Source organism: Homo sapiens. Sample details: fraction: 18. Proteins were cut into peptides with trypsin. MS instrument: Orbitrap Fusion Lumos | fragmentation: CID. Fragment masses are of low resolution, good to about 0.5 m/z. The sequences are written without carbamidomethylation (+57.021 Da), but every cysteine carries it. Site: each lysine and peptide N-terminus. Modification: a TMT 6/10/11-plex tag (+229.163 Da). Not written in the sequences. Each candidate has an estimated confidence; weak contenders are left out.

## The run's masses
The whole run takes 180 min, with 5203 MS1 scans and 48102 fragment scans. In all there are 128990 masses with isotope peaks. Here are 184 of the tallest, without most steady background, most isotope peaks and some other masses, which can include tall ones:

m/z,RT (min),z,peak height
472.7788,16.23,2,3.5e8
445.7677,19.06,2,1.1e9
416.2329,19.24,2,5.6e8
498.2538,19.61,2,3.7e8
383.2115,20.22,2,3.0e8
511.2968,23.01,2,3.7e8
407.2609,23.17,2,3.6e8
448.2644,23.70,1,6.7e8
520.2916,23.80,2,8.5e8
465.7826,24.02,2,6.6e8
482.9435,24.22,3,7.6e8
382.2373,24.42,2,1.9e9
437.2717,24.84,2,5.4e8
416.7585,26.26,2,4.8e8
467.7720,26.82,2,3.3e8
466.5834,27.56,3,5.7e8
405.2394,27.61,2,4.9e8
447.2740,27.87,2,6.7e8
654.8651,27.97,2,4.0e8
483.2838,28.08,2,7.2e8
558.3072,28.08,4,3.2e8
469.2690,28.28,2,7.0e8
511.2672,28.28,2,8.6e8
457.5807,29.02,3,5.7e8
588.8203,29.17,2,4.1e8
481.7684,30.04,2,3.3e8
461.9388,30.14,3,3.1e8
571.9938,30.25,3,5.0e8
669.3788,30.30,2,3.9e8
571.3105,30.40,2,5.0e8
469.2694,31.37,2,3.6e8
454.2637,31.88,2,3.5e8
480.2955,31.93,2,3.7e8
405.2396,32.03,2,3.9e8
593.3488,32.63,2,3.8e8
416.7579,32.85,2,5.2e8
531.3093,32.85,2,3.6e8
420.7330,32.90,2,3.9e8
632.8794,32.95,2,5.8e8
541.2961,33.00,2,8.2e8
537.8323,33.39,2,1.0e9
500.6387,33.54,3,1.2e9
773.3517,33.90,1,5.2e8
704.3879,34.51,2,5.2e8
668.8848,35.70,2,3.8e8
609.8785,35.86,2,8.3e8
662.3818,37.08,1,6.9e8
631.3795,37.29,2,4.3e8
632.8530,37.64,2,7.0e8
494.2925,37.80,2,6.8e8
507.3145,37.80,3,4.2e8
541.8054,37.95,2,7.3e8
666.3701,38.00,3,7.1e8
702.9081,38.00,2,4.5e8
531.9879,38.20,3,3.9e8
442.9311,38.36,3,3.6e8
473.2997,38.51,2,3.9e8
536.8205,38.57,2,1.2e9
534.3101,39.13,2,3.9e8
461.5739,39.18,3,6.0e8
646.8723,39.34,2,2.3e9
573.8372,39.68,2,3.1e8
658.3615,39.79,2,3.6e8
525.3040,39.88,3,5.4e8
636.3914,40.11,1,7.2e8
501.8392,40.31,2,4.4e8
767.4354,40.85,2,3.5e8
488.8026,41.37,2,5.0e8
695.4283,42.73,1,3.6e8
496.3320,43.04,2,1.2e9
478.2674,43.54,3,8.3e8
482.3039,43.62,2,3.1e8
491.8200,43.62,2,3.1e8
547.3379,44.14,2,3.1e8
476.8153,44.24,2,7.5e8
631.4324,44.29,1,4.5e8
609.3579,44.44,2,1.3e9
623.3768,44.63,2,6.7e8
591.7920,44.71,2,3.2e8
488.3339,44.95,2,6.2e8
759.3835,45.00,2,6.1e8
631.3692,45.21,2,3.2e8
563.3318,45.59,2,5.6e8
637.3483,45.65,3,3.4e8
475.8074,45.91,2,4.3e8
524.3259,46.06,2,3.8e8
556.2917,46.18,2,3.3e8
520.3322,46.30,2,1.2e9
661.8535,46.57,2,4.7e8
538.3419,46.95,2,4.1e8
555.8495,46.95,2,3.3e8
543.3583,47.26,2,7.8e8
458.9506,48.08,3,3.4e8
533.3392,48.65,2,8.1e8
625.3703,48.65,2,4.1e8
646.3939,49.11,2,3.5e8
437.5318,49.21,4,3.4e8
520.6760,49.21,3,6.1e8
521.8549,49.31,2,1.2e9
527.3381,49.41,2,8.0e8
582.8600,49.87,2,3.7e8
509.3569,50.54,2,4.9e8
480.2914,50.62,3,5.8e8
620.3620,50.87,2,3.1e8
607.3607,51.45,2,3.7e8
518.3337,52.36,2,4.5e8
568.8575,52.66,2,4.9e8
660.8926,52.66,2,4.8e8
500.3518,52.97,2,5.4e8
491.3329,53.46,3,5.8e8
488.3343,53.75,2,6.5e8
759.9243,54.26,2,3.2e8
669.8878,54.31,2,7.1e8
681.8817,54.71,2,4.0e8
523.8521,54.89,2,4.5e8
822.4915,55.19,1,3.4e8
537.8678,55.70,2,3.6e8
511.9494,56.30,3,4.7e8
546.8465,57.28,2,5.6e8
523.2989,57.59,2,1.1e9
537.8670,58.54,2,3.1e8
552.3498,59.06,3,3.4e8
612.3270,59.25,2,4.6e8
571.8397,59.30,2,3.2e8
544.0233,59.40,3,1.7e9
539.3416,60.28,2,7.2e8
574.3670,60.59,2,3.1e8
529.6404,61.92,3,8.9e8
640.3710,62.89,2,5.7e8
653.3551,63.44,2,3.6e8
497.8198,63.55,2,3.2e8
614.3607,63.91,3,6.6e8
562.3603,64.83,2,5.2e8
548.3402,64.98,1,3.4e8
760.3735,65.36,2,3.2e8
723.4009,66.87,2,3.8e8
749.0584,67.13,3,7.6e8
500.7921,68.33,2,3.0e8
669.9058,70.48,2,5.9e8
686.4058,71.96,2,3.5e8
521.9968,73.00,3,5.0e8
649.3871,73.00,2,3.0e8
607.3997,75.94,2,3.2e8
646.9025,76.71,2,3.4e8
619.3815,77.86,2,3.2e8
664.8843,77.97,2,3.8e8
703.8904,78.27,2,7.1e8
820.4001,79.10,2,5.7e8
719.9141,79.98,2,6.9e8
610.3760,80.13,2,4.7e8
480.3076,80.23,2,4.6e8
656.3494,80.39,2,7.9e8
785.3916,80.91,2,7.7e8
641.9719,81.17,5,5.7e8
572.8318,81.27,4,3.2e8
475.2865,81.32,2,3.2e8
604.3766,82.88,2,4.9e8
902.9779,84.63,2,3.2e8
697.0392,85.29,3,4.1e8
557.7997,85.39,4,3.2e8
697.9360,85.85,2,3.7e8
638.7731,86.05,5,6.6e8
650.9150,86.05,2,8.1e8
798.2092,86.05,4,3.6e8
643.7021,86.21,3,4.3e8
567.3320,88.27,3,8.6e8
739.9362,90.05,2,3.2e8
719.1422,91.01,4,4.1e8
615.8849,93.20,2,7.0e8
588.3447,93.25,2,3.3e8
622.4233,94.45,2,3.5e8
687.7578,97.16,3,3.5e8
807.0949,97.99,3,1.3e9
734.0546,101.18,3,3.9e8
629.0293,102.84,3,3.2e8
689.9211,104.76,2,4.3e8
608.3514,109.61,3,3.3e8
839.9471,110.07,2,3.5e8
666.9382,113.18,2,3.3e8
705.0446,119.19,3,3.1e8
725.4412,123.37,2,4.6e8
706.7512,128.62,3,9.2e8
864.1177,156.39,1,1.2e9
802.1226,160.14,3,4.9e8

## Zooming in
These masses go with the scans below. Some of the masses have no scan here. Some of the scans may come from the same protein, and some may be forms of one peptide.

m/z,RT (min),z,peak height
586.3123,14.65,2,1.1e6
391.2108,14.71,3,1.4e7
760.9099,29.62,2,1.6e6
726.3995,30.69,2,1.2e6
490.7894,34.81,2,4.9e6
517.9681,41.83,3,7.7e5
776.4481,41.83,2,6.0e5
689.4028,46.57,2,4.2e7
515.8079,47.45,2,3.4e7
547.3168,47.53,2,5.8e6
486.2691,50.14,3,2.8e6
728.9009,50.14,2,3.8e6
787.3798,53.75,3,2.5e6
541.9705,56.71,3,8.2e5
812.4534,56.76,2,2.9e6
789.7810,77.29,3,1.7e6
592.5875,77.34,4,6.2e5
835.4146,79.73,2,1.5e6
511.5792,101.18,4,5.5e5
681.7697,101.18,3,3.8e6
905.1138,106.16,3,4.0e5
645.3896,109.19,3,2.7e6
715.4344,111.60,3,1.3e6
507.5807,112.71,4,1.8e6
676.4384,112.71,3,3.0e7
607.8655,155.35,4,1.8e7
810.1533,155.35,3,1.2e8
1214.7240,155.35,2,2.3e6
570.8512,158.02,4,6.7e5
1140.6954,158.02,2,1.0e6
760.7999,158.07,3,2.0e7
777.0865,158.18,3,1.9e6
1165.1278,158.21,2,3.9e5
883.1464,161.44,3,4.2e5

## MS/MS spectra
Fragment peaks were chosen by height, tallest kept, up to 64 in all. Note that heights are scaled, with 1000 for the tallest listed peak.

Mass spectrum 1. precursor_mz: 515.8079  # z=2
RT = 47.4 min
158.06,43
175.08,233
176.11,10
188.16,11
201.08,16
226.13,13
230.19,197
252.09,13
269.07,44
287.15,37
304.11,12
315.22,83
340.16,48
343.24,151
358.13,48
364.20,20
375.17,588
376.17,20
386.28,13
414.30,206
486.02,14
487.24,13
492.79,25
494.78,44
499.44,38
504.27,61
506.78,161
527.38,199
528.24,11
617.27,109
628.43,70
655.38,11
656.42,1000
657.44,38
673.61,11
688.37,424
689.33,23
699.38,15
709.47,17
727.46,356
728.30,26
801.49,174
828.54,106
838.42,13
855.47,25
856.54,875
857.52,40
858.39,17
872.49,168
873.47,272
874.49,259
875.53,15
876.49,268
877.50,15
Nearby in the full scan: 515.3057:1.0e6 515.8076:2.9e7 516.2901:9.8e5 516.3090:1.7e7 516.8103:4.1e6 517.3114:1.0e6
Peptide call: LAIEAER, near certain
Protein: Coiled-coil domain-containing protein 50 (CCDC50, Q8IVM0)
Fragment assignments:
175.08,y1
375.17,y3
504.27,y4
617.27,y5
688.37,y6
343.24,b1
414.30,b2
527.38,b3
656.42,b4
727.46,b5
856.54,b6
158.06,y1-NH3
287.15,y2-NH3
358.13,y3-NH3
315.22,a1
499.44,a3
628.43,a4
828.54,a6
506.78,prec-H2O(2+)
376.17,y3 13C
528.24,b3 13C
657.44,b4 13C
689.33,y6 13C
728.30,b5 13C
857.52,b6 13C

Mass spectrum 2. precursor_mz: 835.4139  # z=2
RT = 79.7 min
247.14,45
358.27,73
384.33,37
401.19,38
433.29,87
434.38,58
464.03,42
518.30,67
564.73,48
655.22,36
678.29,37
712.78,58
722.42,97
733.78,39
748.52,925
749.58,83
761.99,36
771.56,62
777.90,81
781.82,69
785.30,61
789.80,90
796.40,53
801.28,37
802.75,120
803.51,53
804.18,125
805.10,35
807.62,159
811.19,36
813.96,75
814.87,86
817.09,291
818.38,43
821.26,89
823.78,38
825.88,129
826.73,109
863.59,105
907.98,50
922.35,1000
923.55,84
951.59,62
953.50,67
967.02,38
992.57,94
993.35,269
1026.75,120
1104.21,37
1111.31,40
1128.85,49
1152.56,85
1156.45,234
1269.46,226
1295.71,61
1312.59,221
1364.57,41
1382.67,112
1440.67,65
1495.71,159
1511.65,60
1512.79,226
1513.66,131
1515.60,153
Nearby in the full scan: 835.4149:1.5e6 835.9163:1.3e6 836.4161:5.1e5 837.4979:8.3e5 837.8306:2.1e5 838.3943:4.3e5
Peptide call: QCCEDAYLILR, near certain
Protein: Phosphatidylinositol 4,5-bisphosphate 3-kinase catalytic subunit beta isoform (PIK3CB, P42338)
Fragment assignments:
401.19,y3
748.52,y6
863.59,y7
992.57,y8
1152.56,y9
1312.59,y10
358.27,b1
518.30,b2
678.29,b3
922.35,b5
993.35,b6
1156.45,b7
1269.46,b8
1382.67,b9
1495.71,b10
384.33,y3-NH3
1295.71,y10-NH3
1364.57,b9-H2O
749.58,y6 13C
923.55,b5 13C

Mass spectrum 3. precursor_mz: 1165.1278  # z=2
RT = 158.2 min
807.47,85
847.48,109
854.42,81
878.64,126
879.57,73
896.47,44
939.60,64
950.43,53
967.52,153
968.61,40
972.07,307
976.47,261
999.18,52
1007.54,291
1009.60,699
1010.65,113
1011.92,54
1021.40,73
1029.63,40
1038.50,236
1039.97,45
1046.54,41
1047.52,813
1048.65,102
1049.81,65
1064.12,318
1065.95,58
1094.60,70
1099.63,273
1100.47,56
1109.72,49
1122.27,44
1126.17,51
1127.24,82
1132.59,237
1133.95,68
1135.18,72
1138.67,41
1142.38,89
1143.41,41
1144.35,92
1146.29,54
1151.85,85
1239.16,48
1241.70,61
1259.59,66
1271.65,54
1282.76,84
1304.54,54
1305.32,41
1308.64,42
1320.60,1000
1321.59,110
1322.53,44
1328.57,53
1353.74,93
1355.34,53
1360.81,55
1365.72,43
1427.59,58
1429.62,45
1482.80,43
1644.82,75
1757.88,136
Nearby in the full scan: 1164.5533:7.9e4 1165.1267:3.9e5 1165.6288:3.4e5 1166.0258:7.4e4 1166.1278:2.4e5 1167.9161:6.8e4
Peptide call: MSASQLEALCPQVINAALAL, very likely
Protein: Catenin alpha-1 (CTNNA1, P35221)
Fragment assignments:
1009.60,y10
1282.76,y12
1353.74,y13
1482.80,y14
847.48,b6
976.47,b7
1047.52,b8
1320.60,b10
1644.82,b13
1757.88,b14
1029.63,b8-H2O
1132.59,a9
1010.65,y10 13C
1048.65,b8 13C
1321.59,b10 13C

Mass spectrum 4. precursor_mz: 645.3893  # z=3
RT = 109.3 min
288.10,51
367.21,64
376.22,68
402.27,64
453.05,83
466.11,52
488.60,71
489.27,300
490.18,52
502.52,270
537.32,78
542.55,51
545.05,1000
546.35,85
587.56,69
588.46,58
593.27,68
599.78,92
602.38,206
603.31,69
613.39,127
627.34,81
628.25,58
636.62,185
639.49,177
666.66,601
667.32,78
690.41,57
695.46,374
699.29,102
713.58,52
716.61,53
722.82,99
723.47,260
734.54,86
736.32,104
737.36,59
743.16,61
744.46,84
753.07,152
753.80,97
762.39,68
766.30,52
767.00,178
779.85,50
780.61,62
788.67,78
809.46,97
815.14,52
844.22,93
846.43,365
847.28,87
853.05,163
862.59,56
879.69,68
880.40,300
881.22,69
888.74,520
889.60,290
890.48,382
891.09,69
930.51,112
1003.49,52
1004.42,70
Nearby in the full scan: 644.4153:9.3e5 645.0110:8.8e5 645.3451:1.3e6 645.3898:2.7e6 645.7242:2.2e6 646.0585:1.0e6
Peptide call: SIDWDLLEKK, near certain
Protein: Protein kinase C zeta type (PRKCZ, Q05513)
Fragment assignments:
376.22,y1
862.59,y3
545.05,y5(2+)
602.38,y6(2+)
695.46,y7(2+)
753.07,y8(2+)
502.52,y8(3+)
809.46,y9(2+)
846.43,b5
639.49,prec-H2O(3+)
847.28,b5 13C

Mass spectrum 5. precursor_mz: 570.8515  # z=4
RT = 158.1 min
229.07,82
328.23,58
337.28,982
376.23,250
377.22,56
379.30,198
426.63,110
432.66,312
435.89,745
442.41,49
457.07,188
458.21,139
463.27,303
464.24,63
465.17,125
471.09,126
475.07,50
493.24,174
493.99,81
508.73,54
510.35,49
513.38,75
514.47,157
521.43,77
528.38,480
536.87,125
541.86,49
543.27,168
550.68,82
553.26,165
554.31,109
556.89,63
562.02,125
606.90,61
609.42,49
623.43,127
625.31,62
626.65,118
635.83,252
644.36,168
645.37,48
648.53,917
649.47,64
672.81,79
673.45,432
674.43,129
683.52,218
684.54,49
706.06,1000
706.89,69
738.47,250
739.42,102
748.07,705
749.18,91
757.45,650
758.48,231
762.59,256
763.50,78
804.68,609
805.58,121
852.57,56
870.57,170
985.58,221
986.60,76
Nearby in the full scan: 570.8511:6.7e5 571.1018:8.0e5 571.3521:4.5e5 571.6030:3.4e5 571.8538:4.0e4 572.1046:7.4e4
Peptide call: LVSDIIDPVALEIPLSK, near certain
Protein: Telomere-associated protein RIF1 (RIF1, Q5UIP0)
Fragment assignments:
376.23,y1
463.27,y2
673.45,y4
337.28,y4(2+)
550.68,y8(2+)
648.53,y10(2+)
706.06,y11(2+)
762.59,y12(2+)
442.41,b2
644.36,b4
757.45,b5
870.57,b6
435.89,b6(2+)
985.58,b7
683.52,b11(2+)
748.07,b12(2+)
804.68,b13(2+)
852.57,b6-H2O
377.22,y1 13C
464.24,y2 13C
645.37,b4 13C
674.43,y4 13C
758.48,b5 13C
986.60,b7 13C

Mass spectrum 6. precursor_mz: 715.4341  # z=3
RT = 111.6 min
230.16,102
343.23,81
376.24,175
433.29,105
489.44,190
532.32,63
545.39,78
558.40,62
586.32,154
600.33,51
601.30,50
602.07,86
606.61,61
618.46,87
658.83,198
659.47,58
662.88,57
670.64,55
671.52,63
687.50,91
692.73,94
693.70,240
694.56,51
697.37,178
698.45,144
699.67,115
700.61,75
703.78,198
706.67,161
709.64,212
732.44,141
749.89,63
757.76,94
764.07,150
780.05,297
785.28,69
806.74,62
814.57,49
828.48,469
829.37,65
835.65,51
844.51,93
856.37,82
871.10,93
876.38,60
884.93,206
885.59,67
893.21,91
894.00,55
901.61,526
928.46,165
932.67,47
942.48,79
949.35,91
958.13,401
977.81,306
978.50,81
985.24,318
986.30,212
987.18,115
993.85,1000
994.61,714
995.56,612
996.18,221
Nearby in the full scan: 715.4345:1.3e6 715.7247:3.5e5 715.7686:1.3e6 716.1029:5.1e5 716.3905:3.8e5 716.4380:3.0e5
Peptide call: INEIENLKNELK, near certain
Protein: Centromere-associated protein E (CENPE, Q02224)
Fragment assignments:
376.24,y1
489.44,y2
618.46,y3
732.44,y4
545.39,y5(2+)
602.07,y6(2+)
658.83,y7(2+)
780.05,y9(2+)
844.51,y10(2+)
901.61,y11(2+)
343.23,b1
586.32,b3
942.48,b6
764.07,b9(2+)
884.93,b11(2+)
600.33,y3-H2O
835.65,y10-H2O(2+)
558.40,a3
828.48,b5 or b10(2+)
709.64,prec-H2O(3+)

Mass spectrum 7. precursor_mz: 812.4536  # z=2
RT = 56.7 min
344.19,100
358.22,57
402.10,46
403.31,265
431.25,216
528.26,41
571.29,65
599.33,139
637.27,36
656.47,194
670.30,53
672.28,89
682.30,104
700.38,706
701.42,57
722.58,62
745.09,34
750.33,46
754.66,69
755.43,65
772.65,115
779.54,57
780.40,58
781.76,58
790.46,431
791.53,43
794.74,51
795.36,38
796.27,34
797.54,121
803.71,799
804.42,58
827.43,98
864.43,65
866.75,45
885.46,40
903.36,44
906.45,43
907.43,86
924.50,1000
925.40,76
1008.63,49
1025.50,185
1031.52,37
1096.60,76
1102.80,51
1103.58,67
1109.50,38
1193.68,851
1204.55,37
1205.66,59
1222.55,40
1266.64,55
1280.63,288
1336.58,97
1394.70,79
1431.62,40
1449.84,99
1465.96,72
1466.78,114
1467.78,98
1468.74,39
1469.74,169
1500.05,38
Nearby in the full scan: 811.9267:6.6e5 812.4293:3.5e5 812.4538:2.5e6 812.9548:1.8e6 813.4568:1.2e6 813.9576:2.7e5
Peptide call: NSPATPPNTLNLR, near certain
Protein: Amyloid beta precursor protein binding family B member 2 (APBB2, Q92870)
Fragment assignments:
402.10,y3
827.43,y7
924.50,y8
1025.50,y9
1096.60,y10
1193.68,y11
1280.63,y12
344.19,b1
431.25,b2
528.26,b3
599.33,b4
700.38,b5
797.54,b6
1109.50,b9
1222.55,b10
1336.58,b11
1449.84,b12
906.45,y8-H2O
907.43,y8-NH3
682.30,b5-H2O
779.54,b6-H2O
780.40,b6-NH3
1204.55,b10-H2O
1205.66,b10-NH3
403.31,a2
571.29,a4
672.28,a5
803.71,prec-H2O(2+)
701.42,b5 13C
925.40,y8 13C

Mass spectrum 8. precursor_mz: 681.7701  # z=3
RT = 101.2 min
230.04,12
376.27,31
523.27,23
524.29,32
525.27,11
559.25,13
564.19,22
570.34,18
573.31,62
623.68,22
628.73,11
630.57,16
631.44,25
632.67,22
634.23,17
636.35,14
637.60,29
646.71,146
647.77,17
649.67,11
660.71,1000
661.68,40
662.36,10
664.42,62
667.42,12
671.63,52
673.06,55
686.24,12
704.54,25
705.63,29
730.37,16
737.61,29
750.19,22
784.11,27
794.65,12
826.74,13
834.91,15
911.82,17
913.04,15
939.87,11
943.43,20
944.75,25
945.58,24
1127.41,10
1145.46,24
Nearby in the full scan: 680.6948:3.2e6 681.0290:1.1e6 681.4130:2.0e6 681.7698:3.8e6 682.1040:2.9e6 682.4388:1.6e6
Peptide call: VQIPIM[Oxidation]LVGNKK, very likely
Protein: GTP-binding protein Rheb (RHEB, Q15382)
Fragment assignments:
376.27,y1
737.61,y9(2+)
646.71,b10-H2O(2+)

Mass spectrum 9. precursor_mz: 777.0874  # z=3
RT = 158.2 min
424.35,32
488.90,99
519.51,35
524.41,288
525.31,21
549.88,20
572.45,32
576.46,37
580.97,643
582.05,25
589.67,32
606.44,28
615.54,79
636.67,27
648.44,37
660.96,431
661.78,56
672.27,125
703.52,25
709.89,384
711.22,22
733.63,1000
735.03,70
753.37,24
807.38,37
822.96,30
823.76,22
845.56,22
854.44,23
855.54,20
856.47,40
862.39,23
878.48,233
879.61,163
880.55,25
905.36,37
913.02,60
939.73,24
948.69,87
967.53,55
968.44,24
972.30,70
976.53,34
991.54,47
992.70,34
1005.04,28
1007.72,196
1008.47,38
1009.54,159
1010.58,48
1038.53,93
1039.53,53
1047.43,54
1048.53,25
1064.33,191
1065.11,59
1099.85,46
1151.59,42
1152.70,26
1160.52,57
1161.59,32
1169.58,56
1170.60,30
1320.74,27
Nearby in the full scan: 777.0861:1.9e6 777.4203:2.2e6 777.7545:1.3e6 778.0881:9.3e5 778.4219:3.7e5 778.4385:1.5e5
Same neutral mass as scan 3, in a different charge state and at about the same time. Shared peaks include scan 3's b7, b8, b10 and y10.
Peptide call: MSASQLEALCPQVINAALAL, very likely
Protein: Catenin alpha-1 (CTNNA1, P35221)
Fragment assignments:
1009.54,y10
1169.58,y11
976.53,b7
488.90,b7(2+)
1047.43,b8
524.41,b8(2+)
1160.52,b9
580.97,b9(2+)
1320.74,b10
660.96,b10(2+)
822.96,b13(2+)
1007.72,b17(2+)
1064.33,b18(2+)
1010.58,y10 13C
1048.53,b8 13C
1161.59,b9 13C
1170.60,y11 13C

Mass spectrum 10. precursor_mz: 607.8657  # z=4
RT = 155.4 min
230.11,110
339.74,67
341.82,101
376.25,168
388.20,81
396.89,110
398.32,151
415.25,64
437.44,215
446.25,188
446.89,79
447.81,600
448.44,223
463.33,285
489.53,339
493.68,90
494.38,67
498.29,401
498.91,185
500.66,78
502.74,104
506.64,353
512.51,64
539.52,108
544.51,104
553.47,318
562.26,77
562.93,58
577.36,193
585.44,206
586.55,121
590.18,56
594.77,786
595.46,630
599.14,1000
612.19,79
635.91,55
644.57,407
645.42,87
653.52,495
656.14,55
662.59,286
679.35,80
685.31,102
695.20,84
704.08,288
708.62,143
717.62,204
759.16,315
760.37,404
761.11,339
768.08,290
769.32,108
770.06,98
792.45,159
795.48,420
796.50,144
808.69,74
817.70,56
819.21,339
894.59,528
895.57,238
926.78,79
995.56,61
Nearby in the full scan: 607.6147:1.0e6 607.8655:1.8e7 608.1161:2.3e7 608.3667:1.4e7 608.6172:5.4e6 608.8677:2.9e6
Peptide call: LLEPLVTQVTTLVNTNSK, very likely
Protein: Catenin alpha-1 (CTNNA1, P35221)
Fragment assignments:
376.25,y1
463.33,y2
577.36,y3
339.74,y4(2+)
792.45,y5
396.89,y5(2+)
553.47,y8(2+)
653.52,y10(2+)
717.62,y11(2+)
768.08,y12(2+)
817.70,y13(2+)
585.44,b3
795.48,b5
894.59,b6
995.56,b7
612.19,b9(2+)
662.59,b10(2+)
819.21,b13(2+)
926.78,b15(2+)
808.69,y13-H2O(2+)
704.08,b11-H2O(2+)
446.25,y2-NH3 or y6(2+)
796.50,b5 13C
895.57,b6 13C

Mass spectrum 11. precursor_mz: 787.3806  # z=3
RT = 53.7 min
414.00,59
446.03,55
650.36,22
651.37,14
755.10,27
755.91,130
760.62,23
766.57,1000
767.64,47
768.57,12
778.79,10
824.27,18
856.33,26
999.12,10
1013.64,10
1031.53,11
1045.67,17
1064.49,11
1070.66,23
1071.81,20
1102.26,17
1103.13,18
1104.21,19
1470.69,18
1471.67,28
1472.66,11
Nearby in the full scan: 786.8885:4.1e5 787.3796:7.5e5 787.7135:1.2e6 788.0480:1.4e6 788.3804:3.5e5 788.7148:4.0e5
Peptide call: AYADSYYYEDGGM[Oxidation]KPR, toss-up
Protein: Coiled-coil domain-containing protein 50 (CCDC50, Q8IVM0), if the peptide is right
Fragment assignments:
856.33,y12(2+)
650.36,b4
1470.69,b10

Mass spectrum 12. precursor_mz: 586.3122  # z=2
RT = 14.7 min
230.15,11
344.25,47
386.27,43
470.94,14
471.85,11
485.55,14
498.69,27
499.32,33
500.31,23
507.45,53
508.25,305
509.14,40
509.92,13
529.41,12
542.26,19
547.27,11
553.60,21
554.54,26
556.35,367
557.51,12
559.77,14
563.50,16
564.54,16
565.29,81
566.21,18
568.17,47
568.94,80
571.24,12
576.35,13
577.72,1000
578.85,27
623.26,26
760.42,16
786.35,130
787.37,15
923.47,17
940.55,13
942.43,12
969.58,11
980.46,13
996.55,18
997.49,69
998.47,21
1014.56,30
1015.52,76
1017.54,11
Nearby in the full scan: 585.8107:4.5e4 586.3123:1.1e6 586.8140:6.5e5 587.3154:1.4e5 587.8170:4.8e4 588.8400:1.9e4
Peptide call: RYGGGGYGR, near certain
Protein: Serine/arginine-rich splicing factor 2 (SRSF2, Q01130)
Fragment assignments:
623.26,y7
786.35,y8
386.27,b1
997.49,b8
499.32,b8(2+)
577.72,prec-H2O(2+)
787.37,y8 13C
998.47,b8 13C

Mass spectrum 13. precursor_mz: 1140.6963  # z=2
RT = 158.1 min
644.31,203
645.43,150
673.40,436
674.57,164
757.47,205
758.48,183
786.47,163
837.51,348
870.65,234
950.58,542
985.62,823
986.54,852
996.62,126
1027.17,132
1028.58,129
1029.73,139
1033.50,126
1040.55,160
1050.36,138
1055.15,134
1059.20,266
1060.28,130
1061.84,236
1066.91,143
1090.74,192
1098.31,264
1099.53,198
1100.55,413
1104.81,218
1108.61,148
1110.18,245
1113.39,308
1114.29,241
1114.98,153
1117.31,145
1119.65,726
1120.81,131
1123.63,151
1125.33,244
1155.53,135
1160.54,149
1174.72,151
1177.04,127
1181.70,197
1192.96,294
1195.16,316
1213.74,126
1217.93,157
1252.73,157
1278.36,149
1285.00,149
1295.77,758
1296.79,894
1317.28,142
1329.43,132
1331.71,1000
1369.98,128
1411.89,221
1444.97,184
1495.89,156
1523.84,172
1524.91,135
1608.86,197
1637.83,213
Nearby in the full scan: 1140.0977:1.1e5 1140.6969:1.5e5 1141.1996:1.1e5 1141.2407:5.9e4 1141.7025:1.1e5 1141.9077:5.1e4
Same neutral mass as scan 5, at another charge and at about the same time. Recurring here: scan 5's b4, b5, b6, b7 and y4.
Peptide call: LVSDIIDPVALEIPLSK, near certain
Protein: Telomere-associated protein RIF1 (RIF1, Q5UIP0)
Fragment assignments:
673.40,y4
786.47,y5
1028.58,y7
1295.77,y10
1523.84,y12
644.31,b4
757.47,b5
870.65,b6
985.62,b7
1181.70,b9
1252.73,b10
674.57,y4 13C
1524.91,y12 13C

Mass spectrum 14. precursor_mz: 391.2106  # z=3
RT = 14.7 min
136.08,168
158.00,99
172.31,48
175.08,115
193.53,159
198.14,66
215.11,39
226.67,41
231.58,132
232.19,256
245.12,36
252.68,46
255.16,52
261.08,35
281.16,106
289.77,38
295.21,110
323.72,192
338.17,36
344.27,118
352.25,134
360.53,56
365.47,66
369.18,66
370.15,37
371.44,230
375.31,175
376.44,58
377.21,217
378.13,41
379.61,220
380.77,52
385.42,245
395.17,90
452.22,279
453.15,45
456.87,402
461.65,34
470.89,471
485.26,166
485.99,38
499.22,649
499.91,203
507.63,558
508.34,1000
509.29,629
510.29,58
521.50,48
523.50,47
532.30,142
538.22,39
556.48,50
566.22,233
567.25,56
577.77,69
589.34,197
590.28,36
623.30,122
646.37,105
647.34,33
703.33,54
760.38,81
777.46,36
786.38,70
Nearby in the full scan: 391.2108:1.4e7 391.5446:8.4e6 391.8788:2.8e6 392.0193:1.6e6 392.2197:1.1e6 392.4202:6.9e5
Same neutral mass as scan 12, at another charge and at about the same time. Recurring here: scan 12's b8(2+), y7 and y8.
Peptide call: RYGGGGYGR, near certain
Protein: Serine/arginine-rich splicing factor 2 (SRSF2, Q01130)
Fragment assignments:
175.08,y1
232.19,y2
395.17,y3
198.14,y3(2+)
452.22,y4
226.67,y4(2+)
255.16,y5(2+)
566.22,y6
623.30,y7
786.38,y8
777.46,b6
470.89,b7(2+)
499.22,b8(2+)
215.11,y2-NH3
377.21,y3-H2O
532.30,b2-NH3
589.34,b3-NH3
646.37,b4-NH3
703.33,b5-NH3
760.38,b6-NH3
136.08,Imm-Y
378.13,y3-H2O 13C
453.15,y4 13C
567.25,y6 13C
590.28,b3-NH3 13C
647.34,b4-NH3 13C

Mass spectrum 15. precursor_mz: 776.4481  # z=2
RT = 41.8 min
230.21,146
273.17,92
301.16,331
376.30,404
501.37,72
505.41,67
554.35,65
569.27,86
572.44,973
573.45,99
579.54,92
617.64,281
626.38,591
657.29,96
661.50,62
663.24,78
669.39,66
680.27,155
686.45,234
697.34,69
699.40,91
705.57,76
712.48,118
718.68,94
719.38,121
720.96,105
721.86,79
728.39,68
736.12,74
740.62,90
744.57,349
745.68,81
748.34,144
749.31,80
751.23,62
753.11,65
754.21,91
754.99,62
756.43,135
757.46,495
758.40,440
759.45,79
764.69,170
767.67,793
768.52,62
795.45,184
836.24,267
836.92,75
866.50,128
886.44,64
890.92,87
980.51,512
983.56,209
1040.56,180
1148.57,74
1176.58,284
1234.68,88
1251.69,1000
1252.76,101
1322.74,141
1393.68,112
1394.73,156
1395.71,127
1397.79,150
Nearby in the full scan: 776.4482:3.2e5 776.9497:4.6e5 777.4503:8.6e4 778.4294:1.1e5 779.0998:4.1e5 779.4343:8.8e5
Peptide call: APNGPEANPVK, near certain
Protein: Piezo-type mechanosensitive ion channel component 1 (PIEZO1, Q92508)
Fragment assignments:
376.30,y1
572.44,y3
686.45,y4
757.46,y5
886.44,y6
983.56,y7
1040.56,y8
1251.69,y10
626.38,y10(2+)
301.16,b1
569.27,b4
795.45,b6
866.50,b7
980.51,b8
1176.58,b10
554.35,y3-H2O
669.39,y4-NH3
1234.68,y10-NH3
273.17,a1
1148.57,a10
767.67,prec-H2O(2+)
573.45,y3 13C
1252.76,y10 13C

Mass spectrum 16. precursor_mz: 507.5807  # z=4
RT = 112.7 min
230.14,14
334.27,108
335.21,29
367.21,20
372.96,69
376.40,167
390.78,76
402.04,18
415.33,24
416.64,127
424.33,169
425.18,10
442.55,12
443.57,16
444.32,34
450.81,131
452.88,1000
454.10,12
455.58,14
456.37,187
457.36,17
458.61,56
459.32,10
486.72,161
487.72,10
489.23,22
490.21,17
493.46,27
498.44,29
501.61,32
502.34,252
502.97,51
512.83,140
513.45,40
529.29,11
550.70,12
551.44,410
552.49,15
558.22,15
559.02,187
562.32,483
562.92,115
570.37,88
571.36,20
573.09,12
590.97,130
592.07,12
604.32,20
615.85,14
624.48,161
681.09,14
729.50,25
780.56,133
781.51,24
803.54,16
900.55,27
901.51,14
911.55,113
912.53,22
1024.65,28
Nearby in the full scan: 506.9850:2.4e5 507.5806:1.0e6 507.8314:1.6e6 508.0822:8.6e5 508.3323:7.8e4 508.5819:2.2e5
Peptide call: VQIPIMLVGNKK, near certain
Protein: GTP-binding protein Rheb (RHEB, Q15382)
Fragment assignments:
376.40,y1
424.33,y3(2+)
452.88,y4(2+)
502.34,y5(2+)
559.02,y6(2+)
624.48,y7(2+)
416.64,y7(3+)
729.50,y9(2+)
486.72,y9(3+)
570.37,b3
334.27,b4(2+)
780.56,b5
911.55,b6
456.37,b6(2+)
1024.65,b7
512.83,b7(2+)
562.32,b8(2+)
590.97,b9(2+)
571.36,b3 13C
781.51,b5 13C
912.53,b6 13C

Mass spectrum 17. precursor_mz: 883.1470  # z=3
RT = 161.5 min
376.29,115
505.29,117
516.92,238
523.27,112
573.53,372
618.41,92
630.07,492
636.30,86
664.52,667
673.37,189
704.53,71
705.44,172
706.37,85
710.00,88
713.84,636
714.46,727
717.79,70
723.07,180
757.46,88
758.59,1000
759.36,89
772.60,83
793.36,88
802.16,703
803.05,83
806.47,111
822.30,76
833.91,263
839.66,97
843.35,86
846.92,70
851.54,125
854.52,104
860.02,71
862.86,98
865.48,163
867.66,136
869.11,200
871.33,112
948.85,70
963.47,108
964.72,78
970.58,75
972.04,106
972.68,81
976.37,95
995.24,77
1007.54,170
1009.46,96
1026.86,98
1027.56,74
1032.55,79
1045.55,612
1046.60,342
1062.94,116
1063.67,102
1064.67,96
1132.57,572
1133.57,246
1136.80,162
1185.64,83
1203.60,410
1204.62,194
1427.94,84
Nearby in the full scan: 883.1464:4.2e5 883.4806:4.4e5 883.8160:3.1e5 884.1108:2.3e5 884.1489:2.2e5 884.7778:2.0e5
Peptide call: GADSVIMELLSVASPDGASLEK, near certain
Protein: Phospholipid-transporting ATPase VD (ATP10D, Q9P241)
Fragment assignments:
376.29,y1
505.29,y2
618.41,y3
705.44,y4
1045.55,y8
523.27,y8(2+)
1132.57,y9
1203.60,y10
995.24,y17(2+)
1032.55,b8
516.92,b8(2+)
573.53,b9(2+)
630.07,b10(2+)
673.37,b11(2+)
723.07,b12(2+)
758.59,b13(2+)
802.16,b14(2+)
972.04,b18(2+)
1027.56,y8-H2O
1185.64,y10-H2O
664.52,b11-H2O(2+)
713.84,b12-H2O(2+)
1136.80,b21(2+) or y20-H2O(2+)
706.37,y4 13C
1046.60,y8 13C
1133.57,y9 13C
1204.62,y10 13C

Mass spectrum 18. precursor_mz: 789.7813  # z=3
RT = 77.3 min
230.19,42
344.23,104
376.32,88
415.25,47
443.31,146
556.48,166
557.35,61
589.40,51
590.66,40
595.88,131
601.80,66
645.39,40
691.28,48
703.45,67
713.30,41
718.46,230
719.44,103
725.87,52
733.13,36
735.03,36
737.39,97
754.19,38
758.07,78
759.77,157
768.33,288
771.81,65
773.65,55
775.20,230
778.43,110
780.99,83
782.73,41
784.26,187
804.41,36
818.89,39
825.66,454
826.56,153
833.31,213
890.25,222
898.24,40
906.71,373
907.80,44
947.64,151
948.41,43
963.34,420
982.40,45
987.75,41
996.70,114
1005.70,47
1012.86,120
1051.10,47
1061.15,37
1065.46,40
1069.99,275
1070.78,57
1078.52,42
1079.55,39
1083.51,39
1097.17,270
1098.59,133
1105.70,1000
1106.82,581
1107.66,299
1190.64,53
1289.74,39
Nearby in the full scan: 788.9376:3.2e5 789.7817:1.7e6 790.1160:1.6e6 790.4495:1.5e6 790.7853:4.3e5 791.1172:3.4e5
Peptide call: NVIFTNCVKDENVK, near certain
Protein: Mitochondrial ribosome-associated GTPase 1 (MTG1, Q9BT17)
Fragment assignments:
376.32,y1
589.40,y3
718.46,y4
1190.64,y6
595.88,y6(2+)
1289.74,y7
645.39,y7(2+)
782.73,y9(2+)
906.71,y11(2+)
963.34,y12(2+)
1012.86,y13(2+)
344.23,b1
443.31,b2
556.48,b3
703.45,b4
804.41,b5
1078.52,b7
768.33,b9(2+)
825.66,b10(2+)
890.25,b11(2+)
996.70,b13(2+)
415.25,a2
833.31,y10(2+) or y5
557.35,b3 13C
719.44,y4 13C

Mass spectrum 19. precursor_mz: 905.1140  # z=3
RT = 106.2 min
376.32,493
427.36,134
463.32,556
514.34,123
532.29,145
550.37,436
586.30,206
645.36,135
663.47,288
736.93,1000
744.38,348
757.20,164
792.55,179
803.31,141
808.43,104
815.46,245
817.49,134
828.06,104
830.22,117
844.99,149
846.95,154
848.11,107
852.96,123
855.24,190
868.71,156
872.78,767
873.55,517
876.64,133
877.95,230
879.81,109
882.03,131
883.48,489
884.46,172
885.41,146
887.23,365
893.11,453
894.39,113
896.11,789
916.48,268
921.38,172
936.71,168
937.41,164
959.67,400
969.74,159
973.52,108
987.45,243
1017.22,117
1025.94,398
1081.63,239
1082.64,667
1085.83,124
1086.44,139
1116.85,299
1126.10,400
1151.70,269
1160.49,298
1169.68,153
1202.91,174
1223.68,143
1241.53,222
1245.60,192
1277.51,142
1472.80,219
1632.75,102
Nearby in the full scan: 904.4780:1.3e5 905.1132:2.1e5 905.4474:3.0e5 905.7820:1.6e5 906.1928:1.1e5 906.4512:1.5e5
Peptide call: CAALVATAEENLCCEELSSK, near certain
Protein: Telomere-associated protein RIF1 (RIF1, Q5UIP0)
Fragment assignments:
376.32,y1
463.32,y2
550.37,y3
663.47,y4
792.55,y5
921.38,y6
1081.63,y7
1241.53,y8
532.29,b3
645.36,b4
744.38,b5
815.46,b6
916.48,b7
987.45,b8
1245.60,b10
1472.80,b12
736.93,b12(2+)
1632.75,b13
1025.94,b16(2+)
1082.64,b17(2+)
1126.10,b18(2+)
1169.68,b19(2+)
514.34,b3-H2O
1160.49,b19-H2O(2+)

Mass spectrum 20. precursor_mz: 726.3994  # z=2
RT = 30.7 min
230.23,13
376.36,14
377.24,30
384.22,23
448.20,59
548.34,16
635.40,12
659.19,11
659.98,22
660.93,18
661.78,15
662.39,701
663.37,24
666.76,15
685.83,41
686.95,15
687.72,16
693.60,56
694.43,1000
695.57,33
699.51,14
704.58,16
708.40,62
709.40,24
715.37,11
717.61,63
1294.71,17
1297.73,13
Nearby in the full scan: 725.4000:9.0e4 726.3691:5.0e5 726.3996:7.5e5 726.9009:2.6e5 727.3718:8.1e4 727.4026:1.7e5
Peptide call: NNQETM[Oxidation]IK, very likely
Protein: Telomere-associated protein RIF1 (RIF1, Q5UIP0)
Fragment assignments:
376.36,y1
715.37,b4
717.61,prec-H2O(2+)

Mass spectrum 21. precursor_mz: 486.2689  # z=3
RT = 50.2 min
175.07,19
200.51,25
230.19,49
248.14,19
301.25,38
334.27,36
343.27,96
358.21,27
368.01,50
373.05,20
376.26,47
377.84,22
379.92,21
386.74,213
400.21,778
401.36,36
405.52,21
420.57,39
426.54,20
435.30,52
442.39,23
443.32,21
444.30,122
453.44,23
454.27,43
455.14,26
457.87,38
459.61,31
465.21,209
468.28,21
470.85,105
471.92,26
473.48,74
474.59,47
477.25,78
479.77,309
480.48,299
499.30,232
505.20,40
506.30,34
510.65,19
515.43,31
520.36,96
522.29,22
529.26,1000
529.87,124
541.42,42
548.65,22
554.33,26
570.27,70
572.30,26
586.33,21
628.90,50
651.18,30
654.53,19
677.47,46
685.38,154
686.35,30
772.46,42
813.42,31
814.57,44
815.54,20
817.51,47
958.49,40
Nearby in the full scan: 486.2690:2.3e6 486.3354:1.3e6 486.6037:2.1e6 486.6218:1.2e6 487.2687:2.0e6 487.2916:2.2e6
Peptide call: APSSLSDAVPQR, near certain
Protein: SURP and G-patch domain-containing protein 2 (SUGP2, Q8IX01)
Fragment assignments:
175.07,y1
400.21,y3
499.30,y4
343.27,y6(2+)
301.25,b1
572.30,b4
444.30,b7(2+)
958.49,b8
479.77,b8(2+)
529.26,b9(2+)
554.33,b4-H2O
470.85,b8-H2O(2+)
520.36,b9-H2O(2+)
386.74,y7(2+) or b6(2+)
685.38,y6 or b5
480.48,prec-H2O(3+)
401.36,y3 13C

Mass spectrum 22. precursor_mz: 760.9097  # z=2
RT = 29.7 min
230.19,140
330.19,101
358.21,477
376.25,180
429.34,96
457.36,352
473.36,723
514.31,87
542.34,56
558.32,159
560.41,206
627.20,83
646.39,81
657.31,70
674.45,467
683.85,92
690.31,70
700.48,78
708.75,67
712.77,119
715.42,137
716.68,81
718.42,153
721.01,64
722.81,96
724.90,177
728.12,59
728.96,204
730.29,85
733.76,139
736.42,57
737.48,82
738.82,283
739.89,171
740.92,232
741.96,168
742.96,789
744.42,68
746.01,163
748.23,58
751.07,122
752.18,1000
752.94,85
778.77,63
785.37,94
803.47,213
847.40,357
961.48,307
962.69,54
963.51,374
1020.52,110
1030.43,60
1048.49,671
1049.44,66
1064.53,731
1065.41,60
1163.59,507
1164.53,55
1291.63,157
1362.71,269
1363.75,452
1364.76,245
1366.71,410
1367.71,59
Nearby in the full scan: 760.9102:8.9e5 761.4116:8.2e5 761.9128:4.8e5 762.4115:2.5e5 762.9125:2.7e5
Peptide call: QVTCENSPK, near certain
Protein: Centromere-associated protein E (CENPE, Q02224)
Fragment assignments:
376.25,y1
473.36,y2
560.41,y3
674.45,y4
803.47,y5
963.51,y6
1064.53,y7
1163.59,y8
358.21,b1
457.36,b2
558.32,b3
718.42,b4
847.40,b5
961.48,b6
1048.49,b7
542.34,y3-H2O
657.31,y4-NH3
785.37,y5-H2O
700.48,b4-H2O
1030.43,b7-H2O
330.19,a1
429.34,a2
690.31,a4
1020.52,a7
752.18,prec-H2O(2+)
1049.44,b7 13C
1065.41,y7 13C
1164.53,y8 13C

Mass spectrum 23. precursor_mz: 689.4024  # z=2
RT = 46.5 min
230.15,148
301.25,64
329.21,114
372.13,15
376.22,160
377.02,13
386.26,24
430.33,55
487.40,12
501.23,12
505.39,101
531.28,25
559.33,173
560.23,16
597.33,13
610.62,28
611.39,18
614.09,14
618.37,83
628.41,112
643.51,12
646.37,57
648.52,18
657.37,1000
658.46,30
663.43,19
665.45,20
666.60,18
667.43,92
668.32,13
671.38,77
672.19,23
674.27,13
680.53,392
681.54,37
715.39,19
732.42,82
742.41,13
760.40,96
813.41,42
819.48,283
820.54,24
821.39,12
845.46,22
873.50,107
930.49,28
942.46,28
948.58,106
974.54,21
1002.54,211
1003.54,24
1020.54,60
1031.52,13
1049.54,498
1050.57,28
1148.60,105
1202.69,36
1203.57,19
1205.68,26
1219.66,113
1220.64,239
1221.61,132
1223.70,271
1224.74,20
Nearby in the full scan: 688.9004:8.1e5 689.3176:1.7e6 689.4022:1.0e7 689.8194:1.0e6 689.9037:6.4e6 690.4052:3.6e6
Peptide call: VTESNLEK, near certain
Protein: Telomere-associated protein RIF1 (RIF1, Q5UIP0)
Fragment assignments:
376.22,y1
505.39,y2
618.37,y3
732.42,y4
819.48,y5
948.58,y6
1049.54,y7
329.21,b1
430.33,b2
559.33,b3
646.37,b4
760.40,b5
873.50,b6
1002.54,b7
930.49,y6-H2O
628.41,b4-H2O
742.41,b5-H2O
301.25,a1
531.28,a3
845.46,a6
974.54,a7
680.53,prec-H2O(2+)
560.23,b3 13C
820.54,y5 13C
1003.54,b7 13C
1050.57,y7 13C

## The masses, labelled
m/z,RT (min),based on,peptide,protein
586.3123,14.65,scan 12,RYGGGGYGR,SRSF2
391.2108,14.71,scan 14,RYGGGGYGR,SRSF2
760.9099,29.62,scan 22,QVTCENSPK,CENPE
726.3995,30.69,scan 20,NNQETM[Oxidation]IK,RIF1
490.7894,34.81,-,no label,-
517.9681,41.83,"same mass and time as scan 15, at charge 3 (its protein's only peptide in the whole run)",APNGPEANPVK,PIEZO1 (rests on one peptide)
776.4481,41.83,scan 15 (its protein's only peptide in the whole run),APNGPEANPVK,PIEZO1 (rests on one peptide)
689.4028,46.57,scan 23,VTESNLEK,RIF1
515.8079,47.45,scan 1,LAIEAER,CCDC50
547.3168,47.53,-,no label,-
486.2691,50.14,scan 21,APSSLSDAVPQR,SUGP2
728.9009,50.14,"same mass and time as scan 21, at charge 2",APSSLSDAVPQR,SUGP2
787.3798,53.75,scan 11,AYADSYYYEDGGM[Oxidation]KPR (uncertain),"CCDC50, if the peptide is right"
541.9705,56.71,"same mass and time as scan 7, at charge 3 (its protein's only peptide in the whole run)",NSPATPPNTLNLR,APBB2 (rests on one peptide)
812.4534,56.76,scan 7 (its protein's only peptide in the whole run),NSPATPPNTLNLR,APBB2 (rests on one peptide)
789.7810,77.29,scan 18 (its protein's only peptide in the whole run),NVIFTNCVKDENVK,MTG1 (rests on one peptide)
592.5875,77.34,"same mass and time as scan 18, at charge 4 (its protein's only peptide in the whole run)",NVIFTNCVKDENVK,MTG1 (rests on one peptide)
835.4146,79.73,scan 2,QCCEDAYLILR,PIK3CB
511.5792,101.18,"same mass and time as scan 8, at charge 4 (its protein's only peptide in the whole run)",VQIPIM[Oxidation]LVGNKK,RHEB (rests on one peptide)
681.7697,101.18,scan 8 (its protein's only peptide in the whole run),VQIPIM[Oxidation]LVGNKK,RHEB (rests on one peptide)
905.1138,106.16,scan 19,CAALVATAEENLCCEELSSK,RIF1
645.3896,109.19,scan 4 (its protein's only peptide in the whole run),SIDWDLLEKK,PRKCZ (rests on one peptide)
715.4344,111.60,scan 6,INEIENLKNELK,CENPE
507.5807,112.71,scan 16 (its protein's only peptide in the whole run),VQIPIMLVGNKK,RHEB (rests on one peptide)
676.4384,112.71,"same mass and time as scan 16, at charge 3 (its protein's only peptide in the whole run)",VQIPIMLVGNKK,RHEB (rests on one peptide)
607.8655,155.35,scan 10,LLEPLVTQVTTLVNTNSK,CTNNA1
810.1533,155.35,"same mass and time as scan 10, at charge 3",LLEPLVTQVTTLVNTNSK,CTNNA1
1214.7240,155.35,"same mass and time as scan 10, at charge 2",LLEPLVTQVTTLVNTNSK,CTNNA1
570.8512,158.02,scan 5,LVSDIIDPVALEIPLSK,RIF1
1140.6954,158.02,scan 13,LVSDIIDPVALEIPLSK,RIF1
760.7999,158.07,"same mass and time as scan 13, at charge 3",LVSDIIDPVALEIPLSK,RIF1
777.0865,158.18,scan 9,MSASQLEALCPQVINAALAL,CTNNA1
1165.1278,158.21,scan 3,MSASQLEALCPQVINAALAL,CTNNA1
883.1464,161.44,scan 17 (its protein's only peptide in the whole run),GADSVIMELLSVASPDGASLEK,ATP10D (rests on one peptide)

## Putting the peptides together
- Scans 3, 9 and 10: 2 peptides of Catenin alpha-1 (CTNNA1, P35221). These scans cover residues 28-45 and 452-471 of its 906 residues.
- Scans 5, 13, 19, 20 and 23: 4 peptides of Telomere-associated protein RIF1 (RIF1, Q5UIP0). These scans cover residues 718-737, 1251-1258, 1906-1913 and 2399-2415 of its 2472 residues.
- Scans 6 and 22: 2 peptides of Centromere-associated protein E (CENPE, Q02224). These scans cover residues 1157-1168 and 2599-2607 of its 2701 residues.